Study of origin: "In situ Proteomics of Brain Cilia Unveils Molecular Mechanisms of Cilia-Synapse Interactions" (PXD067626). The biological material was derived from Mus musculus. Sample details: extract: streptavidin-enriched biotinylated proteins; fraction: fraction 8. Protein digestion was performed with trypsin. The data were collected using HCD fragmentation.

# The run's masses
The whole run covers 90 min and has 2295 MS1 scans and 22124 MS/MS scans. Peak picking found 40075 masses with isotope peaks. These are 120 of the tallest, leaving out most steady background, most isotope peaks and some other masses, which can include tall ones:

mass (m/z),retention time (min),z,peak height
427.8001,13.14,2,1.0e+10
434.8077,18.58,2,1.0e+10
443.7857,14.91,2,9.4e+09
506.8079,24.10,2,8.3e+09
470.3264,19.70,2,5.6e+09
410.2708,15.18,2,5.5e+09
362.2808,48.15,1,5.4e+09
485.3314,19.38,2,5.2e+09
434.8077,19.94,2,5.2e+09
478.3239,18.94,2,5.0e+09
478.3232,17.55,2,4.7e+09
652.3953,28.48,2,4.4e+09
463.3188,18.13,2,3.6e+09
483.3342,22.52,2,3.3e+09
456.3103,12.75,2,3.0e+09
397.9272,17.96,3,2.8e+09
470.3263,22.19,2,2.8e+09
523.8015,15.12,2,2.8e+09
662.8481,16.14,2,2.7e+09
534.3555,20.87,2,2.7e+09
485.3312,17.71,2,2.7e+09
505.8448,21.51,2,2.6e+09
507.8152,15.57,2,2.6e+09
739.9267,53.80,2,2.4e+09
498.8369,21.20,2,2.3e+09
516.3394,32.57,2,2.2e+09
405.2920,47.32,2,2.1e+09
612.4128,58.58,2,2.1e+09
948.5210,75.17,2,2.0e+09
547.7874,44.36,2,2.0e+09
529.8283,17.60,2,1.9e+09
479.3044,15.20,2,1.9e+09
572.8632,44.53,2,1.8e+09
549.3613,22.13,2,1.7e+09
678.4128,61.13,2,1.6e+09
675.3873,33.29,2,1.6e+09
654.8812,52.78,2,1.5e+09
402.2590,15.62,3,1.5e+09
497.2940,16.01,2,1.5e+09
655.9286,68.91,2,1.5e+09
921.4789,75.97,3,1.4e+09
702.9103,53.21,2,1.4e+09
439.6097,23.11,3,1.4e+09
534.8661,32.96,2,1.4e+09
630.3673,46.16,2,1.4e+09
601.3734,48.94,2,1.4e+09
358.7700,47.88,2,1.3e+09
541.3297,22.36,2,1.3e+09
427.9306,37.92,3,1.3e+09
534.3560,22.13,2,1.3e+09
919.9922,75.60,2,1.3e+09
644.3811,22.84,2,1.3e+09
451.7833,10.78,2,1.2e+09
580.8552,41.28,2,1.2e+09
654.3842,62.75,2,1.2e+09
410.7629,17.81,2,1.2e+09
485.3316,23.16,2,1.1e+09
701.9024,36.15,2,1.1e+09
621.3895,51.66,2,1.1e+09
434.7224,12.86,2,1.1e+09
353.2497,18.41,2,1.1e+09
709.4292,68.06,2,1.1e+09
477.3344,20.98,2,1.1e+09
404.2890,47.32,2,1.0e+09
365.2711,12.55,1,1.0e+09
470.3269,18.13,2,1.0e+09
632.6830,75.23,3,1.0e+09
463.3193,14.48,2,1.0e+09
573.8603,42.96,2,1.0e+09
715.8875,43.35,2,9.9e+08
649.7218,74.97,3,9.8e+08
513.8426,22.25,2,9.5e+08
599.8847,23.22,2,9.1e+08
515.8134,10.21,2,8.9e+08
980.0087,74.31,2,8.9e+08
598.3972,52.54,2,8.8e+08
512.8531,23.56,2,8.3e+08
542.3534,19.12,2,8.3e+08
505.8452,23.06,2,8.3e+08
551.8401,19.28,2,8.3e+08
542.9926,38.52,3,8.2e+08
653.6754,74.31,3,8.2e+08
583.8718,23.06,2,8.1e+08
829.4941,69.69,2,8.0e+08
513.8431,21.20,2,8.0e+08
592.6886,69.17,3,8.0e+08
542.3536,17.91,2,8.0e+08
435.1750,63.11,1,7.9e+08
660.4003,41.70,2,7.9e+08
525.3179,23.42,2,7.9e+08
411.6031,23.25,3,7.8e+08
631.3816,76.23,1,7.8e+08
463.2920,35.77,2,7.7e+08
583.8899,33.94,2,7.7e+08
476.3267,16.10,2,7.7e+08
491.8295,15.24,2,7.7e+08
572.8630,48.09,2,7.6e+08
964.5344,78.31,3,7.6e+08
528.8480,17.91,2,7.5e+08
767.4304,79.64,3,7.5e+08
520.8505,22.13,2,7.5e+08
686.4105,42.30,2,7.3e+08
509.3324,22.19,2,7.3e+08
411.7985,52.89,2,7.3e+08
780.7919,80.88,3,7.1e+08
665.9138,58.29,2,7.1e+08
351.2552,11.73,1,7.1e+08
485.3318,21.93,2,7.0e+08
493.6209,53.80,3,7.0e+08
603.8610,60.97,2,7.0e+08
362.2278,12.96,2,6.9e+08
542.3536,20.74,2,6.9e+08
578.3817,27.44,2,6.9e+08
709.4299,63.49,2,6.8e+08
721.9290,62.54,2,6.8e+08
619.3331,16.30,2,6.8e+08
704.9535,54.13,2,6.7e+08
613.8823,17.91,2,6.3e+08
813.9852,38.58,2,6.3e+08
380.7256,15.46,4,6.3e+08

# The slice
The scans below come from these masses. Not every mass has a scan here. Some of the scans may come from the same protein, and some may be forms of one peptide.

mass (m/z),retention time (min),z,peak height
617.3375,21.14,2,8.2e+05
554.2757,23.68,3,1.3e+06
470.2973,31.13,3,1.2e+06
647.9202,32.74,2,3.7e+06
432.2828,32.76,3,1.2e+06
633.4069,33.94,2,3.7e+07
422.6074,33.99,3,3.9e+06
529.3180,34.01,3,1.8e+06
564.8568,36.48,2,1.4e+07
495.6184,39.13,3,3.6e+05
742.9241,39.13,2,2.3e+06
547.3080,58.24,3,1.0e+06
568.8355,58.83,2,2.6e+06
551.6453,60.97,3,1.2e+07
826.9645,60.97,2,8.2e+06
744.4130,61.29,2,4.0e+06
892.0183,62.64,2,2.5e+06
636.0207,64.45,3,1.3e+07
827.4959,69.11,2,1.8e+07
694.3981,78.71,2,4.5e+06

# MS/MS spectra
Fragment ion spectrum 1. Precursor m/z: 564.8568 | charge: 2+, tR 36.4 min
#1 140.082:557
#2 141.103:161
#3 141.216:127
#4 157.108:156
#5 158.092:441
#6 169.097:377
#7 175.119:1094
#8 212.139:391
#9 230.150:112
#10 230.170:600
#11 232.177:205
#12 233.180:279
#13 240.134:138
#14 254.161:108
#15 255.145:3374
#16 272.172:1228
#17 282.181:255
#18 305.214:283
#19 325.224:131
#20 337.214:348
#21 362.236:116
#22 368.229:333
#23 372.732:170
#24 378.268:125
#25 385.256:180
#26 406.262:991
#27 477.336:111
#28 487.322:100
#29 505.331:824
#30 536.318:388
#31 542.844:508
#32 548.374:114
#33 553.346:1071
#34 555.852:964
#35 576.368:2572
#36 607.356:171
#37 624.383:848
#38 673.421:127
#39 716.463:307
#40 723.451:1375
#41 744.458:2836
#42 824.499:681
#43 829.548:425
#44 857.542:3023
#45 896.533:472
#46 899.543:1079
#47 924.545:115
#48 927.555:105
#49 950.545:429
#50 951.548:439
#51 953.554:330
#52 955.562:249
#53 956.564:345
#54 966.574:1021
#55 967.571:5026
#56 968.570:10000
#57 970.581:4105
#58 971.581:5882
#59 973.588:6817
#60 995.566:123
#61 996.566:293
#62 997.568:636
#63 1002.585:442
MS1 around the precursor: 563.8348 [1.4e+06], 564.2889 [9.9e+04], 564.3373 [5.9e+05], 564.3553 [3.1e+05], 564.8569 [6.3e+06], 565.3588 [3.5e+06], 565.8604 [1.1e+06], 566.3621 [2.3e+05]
Likeliest peptide: (+304.21)-TVAPALPR
Match confidence: very high
Explained peaks: 175.12 (y1), 272.17 (y2), 385.26 (y3), 553.35 (y5), 624.38 (y6), 723.45 (y7), 406.26 (b1), 505.33 (b2), 576.37 (b3), 673.42 (b4), 744.46 (b5), 857.54 (b6), 157.11 (y1-H2O), 158.09 (y1-NH3), 254.16 (y2-H2O), 255.15 (y2-NH3), 368.23 (y3-NH3), 536.32 (y5-NH3), 607.36 (y6-NH3), 487.32 (b2-H2O), 378.27 (a1), 477.34 (a2), 548.37 (a3), 716.46 (a5), 829.55 (a6), 555.85 (precursor-H2O++), 240.13 (int APA), 282.18 (int PAL), 305.21 (intact tag)

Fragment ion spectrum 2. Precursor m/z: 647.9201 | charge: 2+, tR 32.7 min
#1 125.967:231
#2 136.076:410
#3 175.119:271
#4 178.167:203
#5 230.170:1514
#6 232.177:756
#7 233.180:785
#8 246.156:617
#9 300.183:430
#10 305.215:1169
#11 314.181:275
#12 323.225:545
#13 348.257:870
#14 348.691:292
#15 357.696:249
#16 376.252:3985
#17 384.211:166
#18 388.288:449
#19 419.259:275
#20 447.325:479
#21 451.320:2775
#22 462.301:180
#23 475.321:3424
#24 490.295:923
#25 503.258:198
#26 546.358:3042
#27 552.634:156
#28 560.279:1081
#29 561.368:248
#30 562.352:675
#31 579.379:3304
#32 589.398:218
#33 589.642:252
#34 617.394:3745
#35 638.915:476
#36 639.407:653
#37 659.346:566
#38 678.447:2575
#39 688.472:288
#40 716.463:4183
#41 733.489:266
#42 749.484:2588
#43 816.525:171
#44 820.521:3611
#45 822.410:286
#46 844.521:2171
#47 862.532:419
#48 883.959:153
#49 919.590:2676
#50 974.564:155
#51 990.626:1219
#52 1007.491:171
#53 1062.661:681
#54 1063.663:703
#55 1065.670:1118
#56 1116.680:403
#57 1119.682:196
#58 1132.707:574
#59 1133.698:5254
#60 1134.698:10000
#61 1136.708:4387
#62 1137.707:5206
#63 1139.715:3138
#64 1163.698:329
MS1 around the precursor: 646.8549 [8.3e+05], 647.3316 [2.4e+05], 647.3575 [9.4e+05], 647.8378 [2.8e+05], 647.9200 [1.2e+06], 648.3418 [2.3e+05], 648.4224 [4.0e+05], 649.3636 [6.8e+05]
Likeliest peptide: (+304.21)-AVAAVQK(+304.21)
Match confidence: very high
Explained peaks: 451.32 (y1), 579.38 (y2), 678.45 (y3), 749.48 (y4), 820.52 (y5), 919.59 (y6), 376.25 (b1), 475.32 (b2), 546.36 (b3), 617.39 (b4), 716.46 (b5), 844.52 (b6), 561.37 (y2-H2O), 562.35 (y2-NH3), 348.26 (a1), 447.33 (a2), 589.40 (a4), 688.47 (a5), 816.53 (a6), 638.92 (precursor-H2O++), 639.41 (precursor-NH3++), 305.22 (intact tag)

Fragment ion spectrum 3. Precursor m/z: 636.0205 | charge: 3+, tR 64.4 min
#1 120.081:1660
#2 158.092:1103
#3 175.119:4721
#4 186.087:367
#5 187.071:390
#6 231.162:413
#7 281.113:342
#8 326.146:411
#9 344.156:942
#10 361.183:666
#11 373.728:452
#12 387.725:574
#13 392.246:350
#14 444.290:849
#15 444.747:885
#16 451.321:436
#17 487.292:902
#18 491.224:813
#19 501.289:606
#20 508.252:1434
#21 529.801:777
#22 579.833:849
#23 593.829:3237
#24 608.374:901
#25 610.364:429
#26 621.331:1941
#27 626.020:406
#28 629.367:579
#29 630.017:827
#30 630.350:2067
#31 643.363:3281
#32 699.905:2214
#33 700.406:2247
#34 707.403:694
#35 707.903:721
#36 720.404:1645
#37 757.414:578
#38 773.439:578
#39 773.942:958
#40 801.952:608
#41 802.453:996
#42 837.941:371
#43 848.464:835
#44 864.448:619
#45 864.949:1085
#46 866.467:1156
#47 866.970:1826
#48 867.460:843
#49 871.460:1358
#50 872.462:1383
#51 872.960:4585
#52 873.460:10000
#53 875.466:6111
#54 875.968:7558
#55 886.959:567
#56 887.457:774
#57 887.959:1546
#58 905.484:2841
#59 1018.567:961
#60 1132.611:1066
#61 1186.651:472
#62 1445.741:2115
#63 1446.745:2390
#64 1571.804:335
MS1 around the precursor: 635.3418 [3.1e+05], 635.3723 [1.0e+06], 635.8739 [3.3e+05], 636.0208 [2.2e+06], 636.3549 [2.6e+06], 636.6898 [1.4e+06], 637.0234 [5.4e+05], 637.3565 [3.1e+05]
Likeliest peptide: (+304.21)-RPSENLGQVLFGER
Match confidence: very high
Explained peaks: 175.12 (y1), 361.18 (y3), 508.25 (y4), 621.33 (y5), 720.40 (y6), 848.46 (y7), 905.48 (y8), 1018.57 (y9), 1132.61 (y10), 1445.74 (y13), 231.16 (b1++), 387.73 (b4++), 444.75 (b5++), 501.29 (b6++), 529.80 (b7++), 1186.65 (b8), 593.83 (b8++), 643.36 (b9++), 699.91 (b10++), 773.44 (b11++), 801.95 (b12++), 866.47 (b13++), 158.09 (y1-NH3), 344.16 (y3-NH3), 491.22 (y4-NH3), 757.41 (b4-NH3), 871.46 (b5-NH3), 630.02 (precursor-H2O+++), 630.35 (precursor-NH3+++), 186.09 (int GQ), 187.07 (int GE), 120.08 (immonium F), 700.41 (b10++ isotope), 773.94 (b11++ isotope), 802.45 (b12++ isotope), 866.97 (b13++ isotope), 872.46 (b5-NH3 isotope), 1446.75 (y13 isotope)

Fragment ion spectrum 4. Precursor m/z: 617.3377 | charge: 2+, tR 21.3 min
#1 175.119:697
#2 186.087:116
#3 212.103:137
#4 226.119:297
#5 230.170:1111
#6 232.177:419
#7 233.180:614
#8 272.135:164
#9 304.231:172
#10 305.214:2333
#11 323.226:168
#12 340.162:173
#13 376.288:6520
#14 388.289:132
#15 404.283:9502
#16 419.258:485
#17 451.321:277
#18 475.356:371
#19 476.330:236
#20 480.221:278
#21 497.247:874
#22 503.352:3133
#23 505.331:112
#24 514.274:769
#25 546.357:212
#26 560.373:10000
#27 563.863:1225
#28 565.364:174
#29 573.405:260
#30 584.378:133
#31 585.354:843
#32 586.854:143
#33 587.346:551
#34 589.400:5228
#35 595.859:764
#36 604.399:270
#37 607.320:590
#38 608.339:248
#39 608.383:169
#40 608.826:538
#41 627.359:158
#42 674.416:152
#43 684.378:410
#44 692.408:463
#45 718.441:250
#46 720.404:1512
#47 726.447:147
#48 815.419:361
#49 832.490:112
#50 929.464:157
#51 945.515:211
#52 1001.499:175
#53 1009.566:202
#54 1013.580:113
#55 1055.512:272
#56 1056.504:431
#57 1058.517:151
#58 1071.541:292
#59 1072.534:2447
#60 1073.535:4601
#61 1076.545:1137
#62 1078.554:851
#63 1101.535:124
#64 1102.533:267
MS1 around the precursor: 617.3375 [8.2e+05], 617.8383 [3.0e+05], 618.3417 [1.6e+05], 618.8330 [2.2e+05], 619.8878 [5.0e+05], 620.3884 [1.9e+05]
Likeliest peptide: (+304.21)-NMGLPQNR
Match confidence: high
Explained peaks: 175.12 (y1), 514.27 (y4), 627.36 (y5), 684.38 (y6), 815.42 (y7), 419.26 (b1), 607.32 (b3), 720.40 (b4), 945.52 (b6), 272.14 (y2-NH3), 497.25 (y4-NH3), 692.41 (a4), 608.34 (precursor-H2O++), 608.83 (precursor-NH3++), 305.21 (intact tag)

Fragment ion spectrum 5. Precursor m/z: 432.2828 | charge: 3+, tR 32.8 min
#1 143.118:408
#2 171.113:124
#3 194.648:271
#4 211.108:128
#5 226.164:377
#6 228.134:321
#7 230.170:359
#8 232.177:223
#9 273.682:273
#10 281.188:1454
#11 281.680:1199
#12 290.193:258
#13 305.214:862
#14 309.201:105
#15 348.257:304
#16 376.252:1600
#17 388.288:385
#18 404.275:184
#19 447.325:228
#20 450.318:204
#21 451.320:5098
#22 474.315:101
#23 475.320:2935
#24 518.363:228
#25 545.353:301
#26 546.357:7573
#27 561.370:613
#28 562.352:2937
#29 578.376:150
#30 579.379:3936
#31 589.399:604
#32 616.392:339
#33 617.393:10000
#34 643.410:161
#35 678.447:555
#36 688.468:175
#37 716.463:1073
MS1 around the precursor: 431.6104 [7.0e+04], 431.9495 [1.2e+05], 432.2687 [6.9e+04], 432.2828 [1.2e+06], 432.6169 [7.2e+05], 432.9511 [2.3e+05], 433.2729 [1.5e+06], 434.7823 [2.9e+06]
Likeliest peptide: (+304.21)-GLAAVQK(+304.21)
Match confidence: low
Alternatives: (+304.21)-AVAAVQK(+304.21) (very low)
The fragments do not clearly separate these candidates.
Explained peaks under the best match: 451.32 (y1), 226.16 (y1++), 579.38 (y2), 290.19 (y2++), 678.45 (y3), 475.32 (b2), 546.36 (b3), 617.39 (b4), 716.46 (b5), 561.37 (y2-H2O), 562.35 (y2-NH3), 281.68 (y2-NH3++), 447.33 (a2), 518.36 (a3), 589.40 (a4), 688.47 (a5), 143.12 (int AV-CO), 171.11 (int AV), 228.13 (int VQ), 305.21 (intact tag)

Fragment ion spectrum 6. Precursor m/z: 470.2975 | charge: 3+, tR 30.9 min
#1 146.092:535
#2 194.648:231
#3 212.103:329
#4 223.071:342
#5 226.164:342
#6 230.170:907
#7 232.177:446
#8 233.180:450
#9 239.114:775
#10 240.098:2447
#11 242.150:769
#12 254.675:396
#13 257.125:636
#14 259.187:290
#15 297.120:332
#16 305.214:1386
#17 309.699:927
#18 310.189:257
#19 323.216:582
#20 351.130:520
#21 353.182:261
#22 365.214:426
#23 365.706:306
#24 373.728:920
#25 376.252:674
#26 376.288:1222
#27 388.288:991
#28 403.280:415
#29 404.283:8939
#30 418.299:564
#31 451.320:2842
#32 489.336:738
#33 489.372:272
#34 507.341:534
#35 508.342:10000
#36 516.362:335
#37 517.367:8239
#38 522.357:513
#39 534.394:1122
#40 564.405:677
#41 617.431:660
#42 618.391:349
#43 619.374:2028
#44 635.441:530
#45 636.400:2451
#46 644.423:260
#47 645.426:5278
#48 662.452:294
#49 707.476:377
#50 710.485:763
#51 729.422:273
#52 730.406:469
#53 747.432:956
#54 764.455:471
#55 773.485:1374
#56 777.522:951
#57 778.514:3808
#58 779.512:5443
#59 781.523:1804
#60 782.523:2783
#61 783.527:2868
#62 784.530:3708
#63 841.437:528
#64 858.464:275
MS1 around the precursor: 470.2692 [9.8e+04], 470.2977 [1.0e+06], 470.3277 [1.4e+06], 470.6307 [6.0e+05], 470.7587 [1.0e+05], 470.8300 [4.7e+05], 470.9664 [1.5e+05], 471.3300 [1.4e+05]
Likeliest peptide: (+304.21)-VLQQQGK(+304.21)
Match confidence: very high
Explained peaks: 451.32 (y1), 226.16 (y1++), 508.34 (y2), 254.68 (y2++), 636.40 (y3), 764.46 (y4), 404.28 (b1), 517.37 (b2), 645.43 (b3), 773.49 (b4), 618.39 (y3-H2O), 619.37 (y3-NH3), 310.19 (y3-NH3++), 747.43 (y4-NH3), 376.29 (a1), 489.37 (a2), 617.43 (a3), 242.15 (int LQ), 257.13 (int QQ), 305.21 (intact tag)

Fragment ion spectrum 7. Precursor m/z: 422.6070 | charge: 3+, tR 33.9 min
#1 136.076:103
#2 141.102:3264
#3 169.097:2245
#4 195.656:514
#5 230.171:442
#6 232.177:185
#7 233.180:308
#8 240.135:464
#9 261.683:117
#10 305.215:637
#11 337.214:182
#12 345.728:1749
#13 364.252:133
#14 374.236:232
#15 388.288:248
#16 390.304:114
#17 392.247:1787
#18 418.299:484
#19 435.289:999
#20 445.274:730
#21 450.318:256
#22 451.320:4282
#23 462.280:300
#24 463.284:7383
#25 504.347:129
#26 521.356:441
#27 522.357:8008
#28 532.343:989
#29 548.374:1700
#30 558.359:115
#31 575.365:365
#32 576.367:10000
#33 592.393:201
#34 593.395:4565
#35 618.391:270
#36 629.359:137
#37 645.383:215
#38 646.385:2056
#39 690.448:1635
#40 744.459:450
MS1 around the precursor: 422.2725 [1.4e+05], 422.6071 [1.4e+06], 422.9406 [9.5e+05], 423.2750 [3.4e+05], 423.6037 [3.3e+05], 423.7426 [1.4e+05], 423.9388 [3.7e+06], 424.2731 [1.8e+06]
Likeliest peptide: (+304.21)-SALPAAK(+304.21)
Match confidence: very high
Explained peaks: 451.32 (y1), 522.36 (y2), 261.68 (y2++), 593.40 (y3), 690.45 (y4), 345.73 (y4++), 392.25 (b1), 463.28 (b2), 576.37 (b3), 744.46 (b5), 504.35 (y2-H2O), 337.21 (y4-NH3++), 445.27 (b2-H2O), 558.36 (b3-H2O), 364.25 (a1), 435.29 (a2), 548.37 (a3), 141.10 (int PA-CO), 169.10 (int PA), 240.14 (int PAA), 305.22 (intact tag)

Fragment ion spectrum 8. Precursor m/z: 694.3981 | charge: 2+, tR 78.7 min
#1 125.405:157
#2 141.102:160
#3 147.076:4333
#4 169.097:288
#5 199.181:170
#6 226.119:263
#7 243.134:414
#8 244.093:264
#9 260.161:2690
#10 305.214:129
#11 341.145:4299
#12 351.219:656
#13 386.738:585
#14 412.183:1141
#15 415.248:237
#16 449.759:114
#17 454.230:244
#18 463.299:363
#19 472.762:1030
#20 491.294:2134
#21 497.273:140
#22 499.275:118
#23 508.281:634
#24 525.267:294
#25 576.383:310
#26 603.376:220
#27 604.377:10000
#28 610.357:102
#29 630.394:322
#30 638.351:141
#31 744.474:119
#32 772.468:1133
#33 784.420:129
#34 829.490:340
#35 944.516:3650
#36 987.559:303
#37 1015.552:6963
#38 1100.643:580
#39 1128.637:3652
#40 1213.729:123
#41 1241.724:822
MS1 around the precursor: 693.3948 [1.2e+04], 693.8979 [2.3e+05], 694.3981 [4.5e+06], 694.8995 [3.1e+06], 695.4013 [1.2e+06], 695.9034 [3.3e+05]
Likeliest peptide: (+304.21)-WLPAGDALLQ
Match confidence: very high
Explained peaks: 147.08 (y1), 260.16 (y2), 784.42 (y8), 491.29 (b1), 604.38 (b2), 772.47 (b4), 829.49 (b5), 944.52 (b6), 1015.55 (b7), 1128.64 (b8), 1241.72 (b9), 243.13 (y2-NH3), 463.30 (a1), 576.38 (a2), 744.47 (a4), 987.56 (a7), 1100.64 (a8), 1213.73 (a9), 141.10 (int PA-CO), 169.10 (int PA), 226.12 (int PAG), 244.09 (int AGD), 341.15 (int PAGD), 412.18 (int PAGDA), 525.27 (int PAGDAL), 305.21 (intact tag)

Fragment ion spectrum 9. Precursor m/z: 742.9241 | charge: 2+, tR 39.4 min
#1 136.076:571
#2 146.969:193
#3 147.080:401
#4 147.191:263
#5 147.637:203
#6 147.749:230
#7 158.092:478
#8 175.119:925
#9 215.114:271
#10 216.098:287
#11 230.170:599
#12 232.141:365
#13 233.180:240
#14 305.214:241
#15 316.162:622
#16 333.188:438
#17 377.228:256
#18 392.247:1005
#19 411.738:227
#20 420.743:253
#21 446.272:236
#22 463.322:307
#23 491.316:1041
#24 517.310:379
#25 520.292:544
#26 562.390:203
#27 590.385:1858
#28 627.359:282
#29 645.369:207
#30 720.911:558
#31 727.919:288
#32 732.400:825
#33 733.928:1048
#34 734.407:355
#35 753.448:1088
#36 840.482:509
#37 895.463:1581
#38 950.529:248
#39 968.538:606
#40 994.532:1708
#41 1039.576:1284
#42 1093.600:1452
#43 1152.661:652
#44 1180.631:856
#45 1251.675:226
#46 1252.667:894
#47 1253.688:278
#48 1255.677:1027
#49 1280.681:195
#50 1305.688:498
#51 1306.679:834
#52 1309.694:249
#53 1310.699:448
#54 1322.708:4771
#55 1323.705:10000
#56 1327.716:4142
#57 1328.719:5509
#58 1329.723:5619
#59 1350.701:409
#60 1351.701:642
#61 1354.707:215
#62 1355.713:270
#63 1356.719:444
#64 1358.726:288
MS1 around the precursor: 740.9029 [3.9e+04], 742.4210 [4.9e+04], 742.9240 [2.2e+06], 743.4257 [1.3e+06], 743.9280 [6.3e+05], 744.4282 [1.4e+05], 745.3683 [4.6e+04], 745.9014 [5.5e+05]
Likeliest peptide: (+304.21)-SVVYSQAITGR
Match confidence: very high
Explained peaks: 175.12 (y1), 232.14 (y2), 333.19 (y3), 446.27 (y4), 517.31 (y5), 645.37 (y6), 732.40 (y7), 895.46 (y8), 994.53 (y9), 1093.60 (y10), 392.25 (b1), 491.32 (b2), 590.39 (b3), 753.45 (b4), 840.48 (b5), 968.54 (b6), 1039.58 (b7), 1152.66 (b8), 158.09 (y1-NH3), 215.11 (y2-NH3), 316.16 (y3-NH3), 627.36 (y6-H2O), 950.53 (b6-H2O), 463.32 (a2), 562.39 (a3), 734.41 (precursor-NH3++), 136.08 (immonium Y), 305.21 (intact tag)

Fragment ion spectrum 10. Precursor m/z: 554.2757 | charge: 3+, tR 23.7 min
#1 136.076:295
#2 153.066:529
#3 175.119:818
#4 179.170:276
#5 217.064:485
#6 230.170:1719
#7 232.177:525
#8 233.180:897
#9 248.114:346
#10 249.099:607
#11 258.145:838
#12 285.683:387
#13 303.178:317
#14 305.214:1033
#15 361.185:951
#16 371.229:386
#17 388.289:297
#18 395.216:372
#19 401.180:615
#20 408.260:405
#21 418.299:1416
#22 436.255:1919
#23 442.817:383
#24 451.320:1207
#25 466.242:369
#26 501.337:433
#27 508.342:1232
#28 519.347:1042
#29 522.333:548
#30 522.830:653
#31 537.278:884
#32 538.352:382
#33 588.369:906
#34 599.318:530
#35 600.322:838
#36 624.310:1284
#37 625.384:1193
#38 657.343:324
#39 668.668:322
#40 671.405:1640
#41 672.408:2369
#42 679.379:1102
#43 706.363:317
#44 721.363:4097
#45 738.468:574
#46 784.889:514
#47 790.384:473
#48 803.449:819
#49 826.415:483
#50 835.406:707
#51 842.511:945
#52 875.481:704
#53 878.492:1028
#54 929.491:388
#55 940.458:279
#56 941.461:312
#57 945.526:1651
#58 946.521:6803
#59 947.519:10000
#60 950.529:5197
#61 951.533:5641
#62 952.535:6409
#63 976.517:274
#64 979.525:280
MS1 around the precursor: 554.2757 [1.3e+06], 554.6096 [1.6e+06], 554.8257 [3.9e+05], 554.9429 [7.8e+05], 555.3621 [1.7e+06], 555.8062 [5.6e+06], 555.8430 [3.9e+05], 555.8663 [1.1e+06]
Likeliest peptide: (+304.21)-ITC(+57.02)M(+15.99)NPSAYQR
Match confidence: very high
Explained peaks: 175.12 (y1), 303.18 (y2), 466.24 (y3), 537.28 (y4), 624.31 (y5), 721.36 (y6), 361.19 (y6++), 835.41 (y7), 418.30 (b1), 519.35 (b2), 679.38 (b3), 826.42 (b4), 940.46 (b5), 501.34 (b2-H2O), 136.08 (immonium Y), 305.21 (intact tag), 941.46 (b5 isotope)

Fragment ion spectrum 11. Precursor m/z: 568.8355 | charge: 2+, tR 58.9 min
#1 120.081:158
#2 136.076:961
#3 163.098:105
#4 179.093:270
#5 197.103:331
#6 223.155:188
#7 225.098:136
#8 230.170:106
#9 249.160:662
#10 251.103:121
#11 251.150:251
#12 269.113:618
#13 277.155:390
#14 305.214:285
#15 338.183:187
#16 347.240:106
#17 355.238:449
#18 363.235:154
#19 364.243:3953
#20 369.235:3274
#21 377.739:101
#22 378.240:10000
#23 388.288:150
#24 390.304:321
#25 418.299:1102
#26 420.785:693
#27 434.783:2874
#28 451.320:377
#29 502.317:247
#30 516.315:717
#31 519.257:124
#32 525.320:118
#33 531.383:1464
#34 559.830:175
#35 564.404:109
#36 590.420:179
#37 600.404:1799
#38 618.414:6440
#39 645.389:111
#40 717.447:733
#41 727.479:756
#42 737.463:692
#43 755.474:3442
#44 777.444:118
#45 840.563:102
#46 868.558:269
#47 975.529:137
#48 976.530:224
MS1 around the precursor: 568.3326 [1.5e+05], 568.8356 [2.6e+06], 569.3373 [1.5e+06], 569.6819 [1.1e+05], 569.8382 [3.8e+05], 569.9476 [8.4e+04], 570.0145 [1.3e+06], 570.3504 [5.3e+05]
Likeliest peptide: (+304.21)-ILSHIYS
Match confidence: very high
Explained peaks: 269.11 (y2), 519.26 (y4), 418.30 (b1), 531.38 (b2), 618.41 (b3), 755.47 (b4), 378.24 (b4++), 868.56 (b5), 434.78 (b5++), 516.32 (b6++), 251.10 (y2-H2O), 600.40 (b3-H2O), 737.46 (b4-H2O), 369.24 (b4-H2O++), 390.30 (a1), 590.42 (a3), 727.48 (a4), 840.56 (a5), 559.83 (precursor-H2O++), 197.10 (int SH-CO), 223.16 (int HI-CO), 225.10 (int SH), 249.16 (int IY-CO), 251.15 (int HI), 277.16 (int IY), 338.18 (int LSH), 136.08 (immonium Y), 305.21 (intact tag)

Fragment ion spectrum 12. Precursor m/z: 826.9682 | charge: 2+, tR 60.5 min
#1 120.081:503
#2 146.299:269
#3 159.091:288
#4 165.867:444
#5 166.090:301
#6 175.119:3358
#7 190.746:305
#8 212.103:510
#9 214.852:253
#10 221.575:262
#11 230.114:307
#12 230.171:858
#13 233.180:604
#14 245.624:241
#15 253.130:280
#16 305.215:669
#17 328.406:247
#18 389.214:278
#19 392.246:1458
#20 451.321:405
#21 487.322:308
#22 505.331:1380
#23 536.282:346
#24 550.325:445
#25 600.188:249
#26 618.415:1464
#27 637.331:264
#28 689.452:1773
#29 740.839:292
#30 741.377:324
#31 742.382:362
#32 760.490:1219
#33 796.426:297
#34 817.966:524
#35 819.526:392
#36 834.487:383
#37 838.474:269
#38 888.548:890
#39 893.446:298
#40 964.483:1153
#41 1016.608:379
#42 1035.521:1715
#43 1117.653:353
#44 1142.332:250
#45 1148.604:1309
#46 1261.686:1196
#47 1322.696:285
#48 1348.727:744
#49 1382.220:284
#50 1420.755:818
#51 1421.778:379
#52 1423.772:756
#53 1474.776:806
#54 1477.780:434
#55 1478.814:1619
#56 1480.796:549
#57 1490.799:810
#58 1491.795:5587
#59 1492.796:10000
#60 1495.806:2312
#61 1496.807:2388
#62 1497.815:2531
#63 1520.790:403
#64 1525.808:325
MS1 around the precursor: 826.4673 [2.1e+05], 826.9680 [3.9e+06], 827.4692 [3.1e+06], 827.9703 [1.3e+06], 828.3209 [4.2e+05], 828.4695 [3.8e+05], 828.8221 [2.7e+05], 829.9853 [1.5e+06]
Likeliest peptide: (+304.21)-SLLAAQQTFVDR
Match confidence: very high
Explained peaks: 175.12 (y1), 389.21 (y3), 536.28 (y4), 637.33 (y5), 893.45 (y7), 964.48 (y8), 1035.52 (y9), 1148.60 (y10), 1261.69 (y11), 392.25 (b1), 505.33 (b2), 618.42 (b3), 689.45 (b4), 760.49 (b5), 888.55 (b6), 1016.61 (b7), 1117.65 (b8), 1478.81 (b11), 487.32 (b2-H2O), 817.97 (precursor-H2O++), 120.08 (immonium F), 305.22 (intact tag)

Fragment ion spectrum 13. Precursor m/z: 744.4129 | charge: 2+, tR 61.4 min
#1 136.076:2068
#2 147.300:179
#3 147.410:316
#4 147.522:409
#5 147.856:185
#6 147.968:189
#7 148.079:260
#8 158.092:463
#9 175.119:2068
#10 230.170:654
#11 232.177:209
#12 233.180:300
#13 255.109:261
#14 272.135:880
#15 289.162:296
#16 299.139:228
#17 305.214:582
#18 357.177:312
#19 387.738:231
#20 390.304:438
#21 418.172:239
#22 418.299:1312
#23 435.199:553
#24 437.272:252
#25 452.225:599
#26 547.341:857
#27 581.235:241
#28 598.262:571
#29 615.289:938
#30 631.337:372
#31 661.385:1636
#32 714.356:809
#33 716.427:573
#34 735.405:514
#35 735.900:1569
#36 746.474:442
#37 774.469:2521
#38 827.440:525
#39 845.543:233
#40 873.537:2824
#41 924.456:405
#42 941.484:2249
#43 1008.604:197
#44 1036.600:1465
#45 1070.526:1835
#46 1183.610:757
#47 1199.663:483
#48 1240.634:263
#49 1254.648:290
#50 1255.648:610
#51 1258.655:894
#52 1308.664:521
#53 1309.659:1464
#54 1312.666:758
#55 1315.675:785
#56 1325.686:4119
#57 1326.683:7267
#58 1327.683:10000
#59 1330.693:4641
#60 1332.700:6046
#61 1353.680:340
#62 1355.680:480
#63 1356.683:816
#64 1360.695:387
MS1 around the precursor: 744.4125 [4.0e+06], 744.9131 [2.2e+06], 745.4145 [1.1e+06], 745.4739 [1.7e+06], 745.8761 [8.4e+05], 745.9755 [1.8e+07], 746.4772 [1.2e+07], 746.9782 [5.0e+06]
Likeliest peptide: (+304.21)-LENLVYYNR
Match confidence: very high
Explained peaks: 175.12 (y1), 289.16 (y2), 452.23 (y3), 615.29 (y4), 714.36 (y5), 827.44 (y6), 941.48 (y7), 1070.53 (y8), 418.30 (b1), 547.34 (b2), 661.39 (b3), 774.47 (b4), 873.54 (b5), 1036.60 (b6), 1199.66 (b7), 158.09 (y1-NH3), 272.14 (y2-NH3), 435.20 (y3-NH3), 598.26 (y4-NH3), 924.46 (y7-NH3), 390.30 (a1), 746.47 (a4), 845.54 (a5), 1008.60 (a6), 735.41 (precursor-H2O++), 735.90 (precursor-NH3++), 357.18 (int ENL), 136.08 (immonium Y), 305.21 (intact tag)

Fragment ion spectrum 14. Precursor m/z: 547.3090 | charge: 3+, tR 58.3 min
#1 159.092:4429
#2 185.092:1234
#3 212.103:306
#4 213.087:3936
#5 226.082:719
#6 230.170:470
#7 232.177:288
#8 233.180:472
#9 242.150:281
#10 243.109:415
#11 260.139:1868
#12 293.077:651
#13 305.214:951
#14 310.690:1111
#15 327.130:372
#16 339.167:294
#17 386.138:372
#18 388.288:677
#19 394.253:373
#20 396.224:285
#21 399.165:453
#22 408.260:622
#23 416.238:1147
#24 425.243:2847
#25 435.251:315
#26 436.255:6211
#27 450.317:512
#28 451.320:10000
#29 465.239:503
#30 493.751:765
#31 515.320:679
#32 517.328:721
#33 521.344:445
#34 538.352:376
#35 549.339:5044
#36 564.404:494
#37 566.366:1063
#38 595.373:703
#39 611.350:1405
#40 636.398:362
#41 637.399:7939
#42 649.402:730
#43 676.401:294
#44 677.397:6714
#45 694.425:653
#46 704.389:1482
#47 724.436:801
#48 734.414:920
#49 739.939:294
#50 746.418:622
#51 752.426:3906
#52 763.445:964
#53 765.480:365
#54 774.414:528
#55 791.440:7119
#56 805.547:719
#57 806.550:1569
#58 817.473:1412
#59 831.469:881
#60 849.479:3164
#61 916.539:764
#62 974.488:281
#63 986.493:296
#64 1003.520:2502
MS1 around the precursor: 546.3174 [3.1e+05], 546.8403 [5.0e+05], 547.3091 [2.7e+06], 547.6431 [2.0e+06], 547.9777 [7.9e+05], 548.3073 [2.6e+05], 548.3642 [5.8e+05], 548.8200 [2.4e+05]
Likeliest peptide: (+304.21)-MLQNPDWK(+304.21)
Match confidence: very high
Explained peaks: 451.32 (y1), 637.40 (y2), 752.43 (y3), 849.48 (y4), 425.24 (y4++), 436.26 (b1), 549.34 (b2), 677.40 (b3), 791.44 (b4), 1003.52 (b6), 310.69 (y2-NH3++), 734.41 (y3-H2O), 831.47 (y4-H2O), 416.24 (y4-H2O++), 774.41 (b4-NH3), 986.49 (b6-NH3), 408.26 (a1), 521.34 (a2), 649.40 (a3), 763.45 (a4), 185.09 (int PD-CO), 212.10 (int NP), 213.09 (int PD), 242.15 (int LQ), 243.11 (int QN), 327.13 (int NPD), 399.17 (int PDW), 159.09 (immonium W), 305.21 (intact tag)

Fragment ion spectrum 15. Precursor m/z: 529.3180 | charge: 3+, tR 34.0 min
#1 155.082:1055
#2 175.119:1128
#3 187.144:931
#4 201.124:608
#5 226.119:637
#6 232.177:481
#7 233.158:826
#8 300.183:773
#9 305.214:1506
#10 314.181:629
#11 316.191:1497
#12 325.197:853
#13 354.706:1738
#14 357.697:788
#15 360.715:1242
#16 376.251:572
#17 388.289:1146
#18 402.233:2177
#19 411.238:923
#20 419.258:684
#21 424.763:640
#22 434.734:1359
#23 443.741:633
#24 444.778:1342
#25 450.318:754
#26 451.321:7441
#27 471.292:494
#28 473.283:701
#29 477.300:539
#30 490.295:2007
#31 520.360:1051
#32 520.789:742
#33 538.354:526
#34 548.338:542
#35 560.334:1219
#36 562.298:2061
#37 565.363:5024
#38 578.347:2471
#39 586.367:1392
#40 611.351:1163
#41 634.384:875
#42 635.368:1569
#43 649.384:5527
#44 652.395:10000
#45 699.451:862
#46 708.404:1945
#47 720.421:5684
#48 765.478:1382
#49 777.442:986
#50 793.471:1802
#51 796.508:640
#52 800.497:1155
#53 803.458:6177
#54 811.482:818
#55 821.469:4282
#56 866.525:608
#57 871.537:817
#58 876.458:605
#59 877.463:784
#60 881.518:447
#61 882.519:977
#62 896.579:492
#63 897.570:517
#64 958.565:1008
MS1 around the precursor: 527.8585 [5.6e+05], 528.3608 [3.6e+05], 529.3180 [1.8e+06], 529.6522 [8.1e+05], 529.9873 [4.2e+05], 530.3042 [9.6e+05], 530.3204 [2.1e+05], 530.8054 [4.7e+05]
Likeliest peptide: (+304.21)-ATTAATLSNK(+304.21)
Match confidence: very high
Explained peaks: 451.32 (y1), 565.36 (y2), 652.40 (y3), 765.48 (y4), 866.53 (y5), 376.25 (b1), 477.30 (b2), 578.35 (b3), 649.38 (b4), 720.42 (b5), 821.47 (b6), 548.34 (y2-NH3), 634.38 (y3-H2O), 635.37 (y3-NH3), 424.76 (y5-H2O++), 560.33 (b3-H2O), 803.46 (b6-H2O), 793.47 (precursor++), 201.12 (int LS), 305.21 (intact tag)

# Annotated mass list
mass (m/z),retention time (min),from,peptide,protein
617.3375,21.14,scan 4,(+304.21)-NMGLPQNR,Ogt
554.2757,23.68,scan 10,(+304.21)-ITC(+57.02)M(+15.99)NPSAYQR,Vcan
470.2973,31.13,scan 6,(+304.21)-VLQQQGK(+304.21),Ogt
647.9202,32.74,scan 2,(+304.21)-AVAAVQK(+304.21),Pigs (or a close relative)
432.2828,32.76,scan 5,(+304.21)-GLAAVQK(+304.21) (uncertain),-
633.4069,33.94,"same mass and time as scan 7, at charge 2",(+304.21)-SALPAAK(+304.21),Camkv
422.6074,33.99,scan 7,(+304.21)-SALPAAK(+304.21),Camkv
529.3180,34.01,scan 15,(+304.21)-ATTAATLSNK(+304.21),Mon2
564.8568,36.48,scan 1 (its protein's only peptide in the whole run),(+304.21)-TVAPALPR,Lnpk (rests on one peptide)
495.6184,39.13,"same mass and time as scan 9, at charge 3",(+304.21)-SVVYSQAITGR,Vcan
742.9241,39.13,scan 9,(+304.21)-SVVYSQAITGR,Vcan
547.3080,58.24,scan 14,(+304.21)-MLQNPDWK(+304.21),Ipo5
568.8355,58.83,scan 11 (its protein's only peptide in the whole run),(+304.21)-ILSHIYS,Phka1 (rests on one peptide)
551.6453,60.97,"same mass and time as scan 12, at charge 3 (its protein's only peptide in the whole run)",(+304.21)-SLLAAQQTFVDR,Pik3c3 (rests on one peptide)
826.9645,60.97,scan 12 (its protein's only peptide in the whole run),(+304.21)-SLLAAQQTFVDR,Pik3c3 (rests on one peptide)
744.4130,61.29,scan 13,(+304.21)-LENLVYYNR,Camkv
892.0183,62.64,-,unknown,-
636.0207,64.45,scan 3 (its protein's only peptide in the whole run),(+304.21)-RPSENLGQVLFGER,Tm9sf2 (rests on one peptide)
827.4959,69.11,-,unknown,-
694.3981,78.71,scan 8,(+304.21)-WLPAGDALLQ,Eef2

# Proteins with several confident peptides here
- Scans 4 and 6: 2 peptides of UDP-N-acetylglucosamine--peptide N-acetylglucosaminyltransferase 110 kDa subunit (Ogt, Q8CGY8). These scans cover residues 370-376 and 892-899 of its 1046 residues.
- Scans 7 and 13: 2 peptides of CaM kinase-like vesicle-associated protein (Camkv, Q3UHL1). These scans cover residues 148-156 and 460-466 of its 512 residues.
- Scans 9 and 10: 2 peptides of Versican core protein (Vcan, Q62059). These scans cover residues 412-422 and 3312-3322 of its 3357 residues.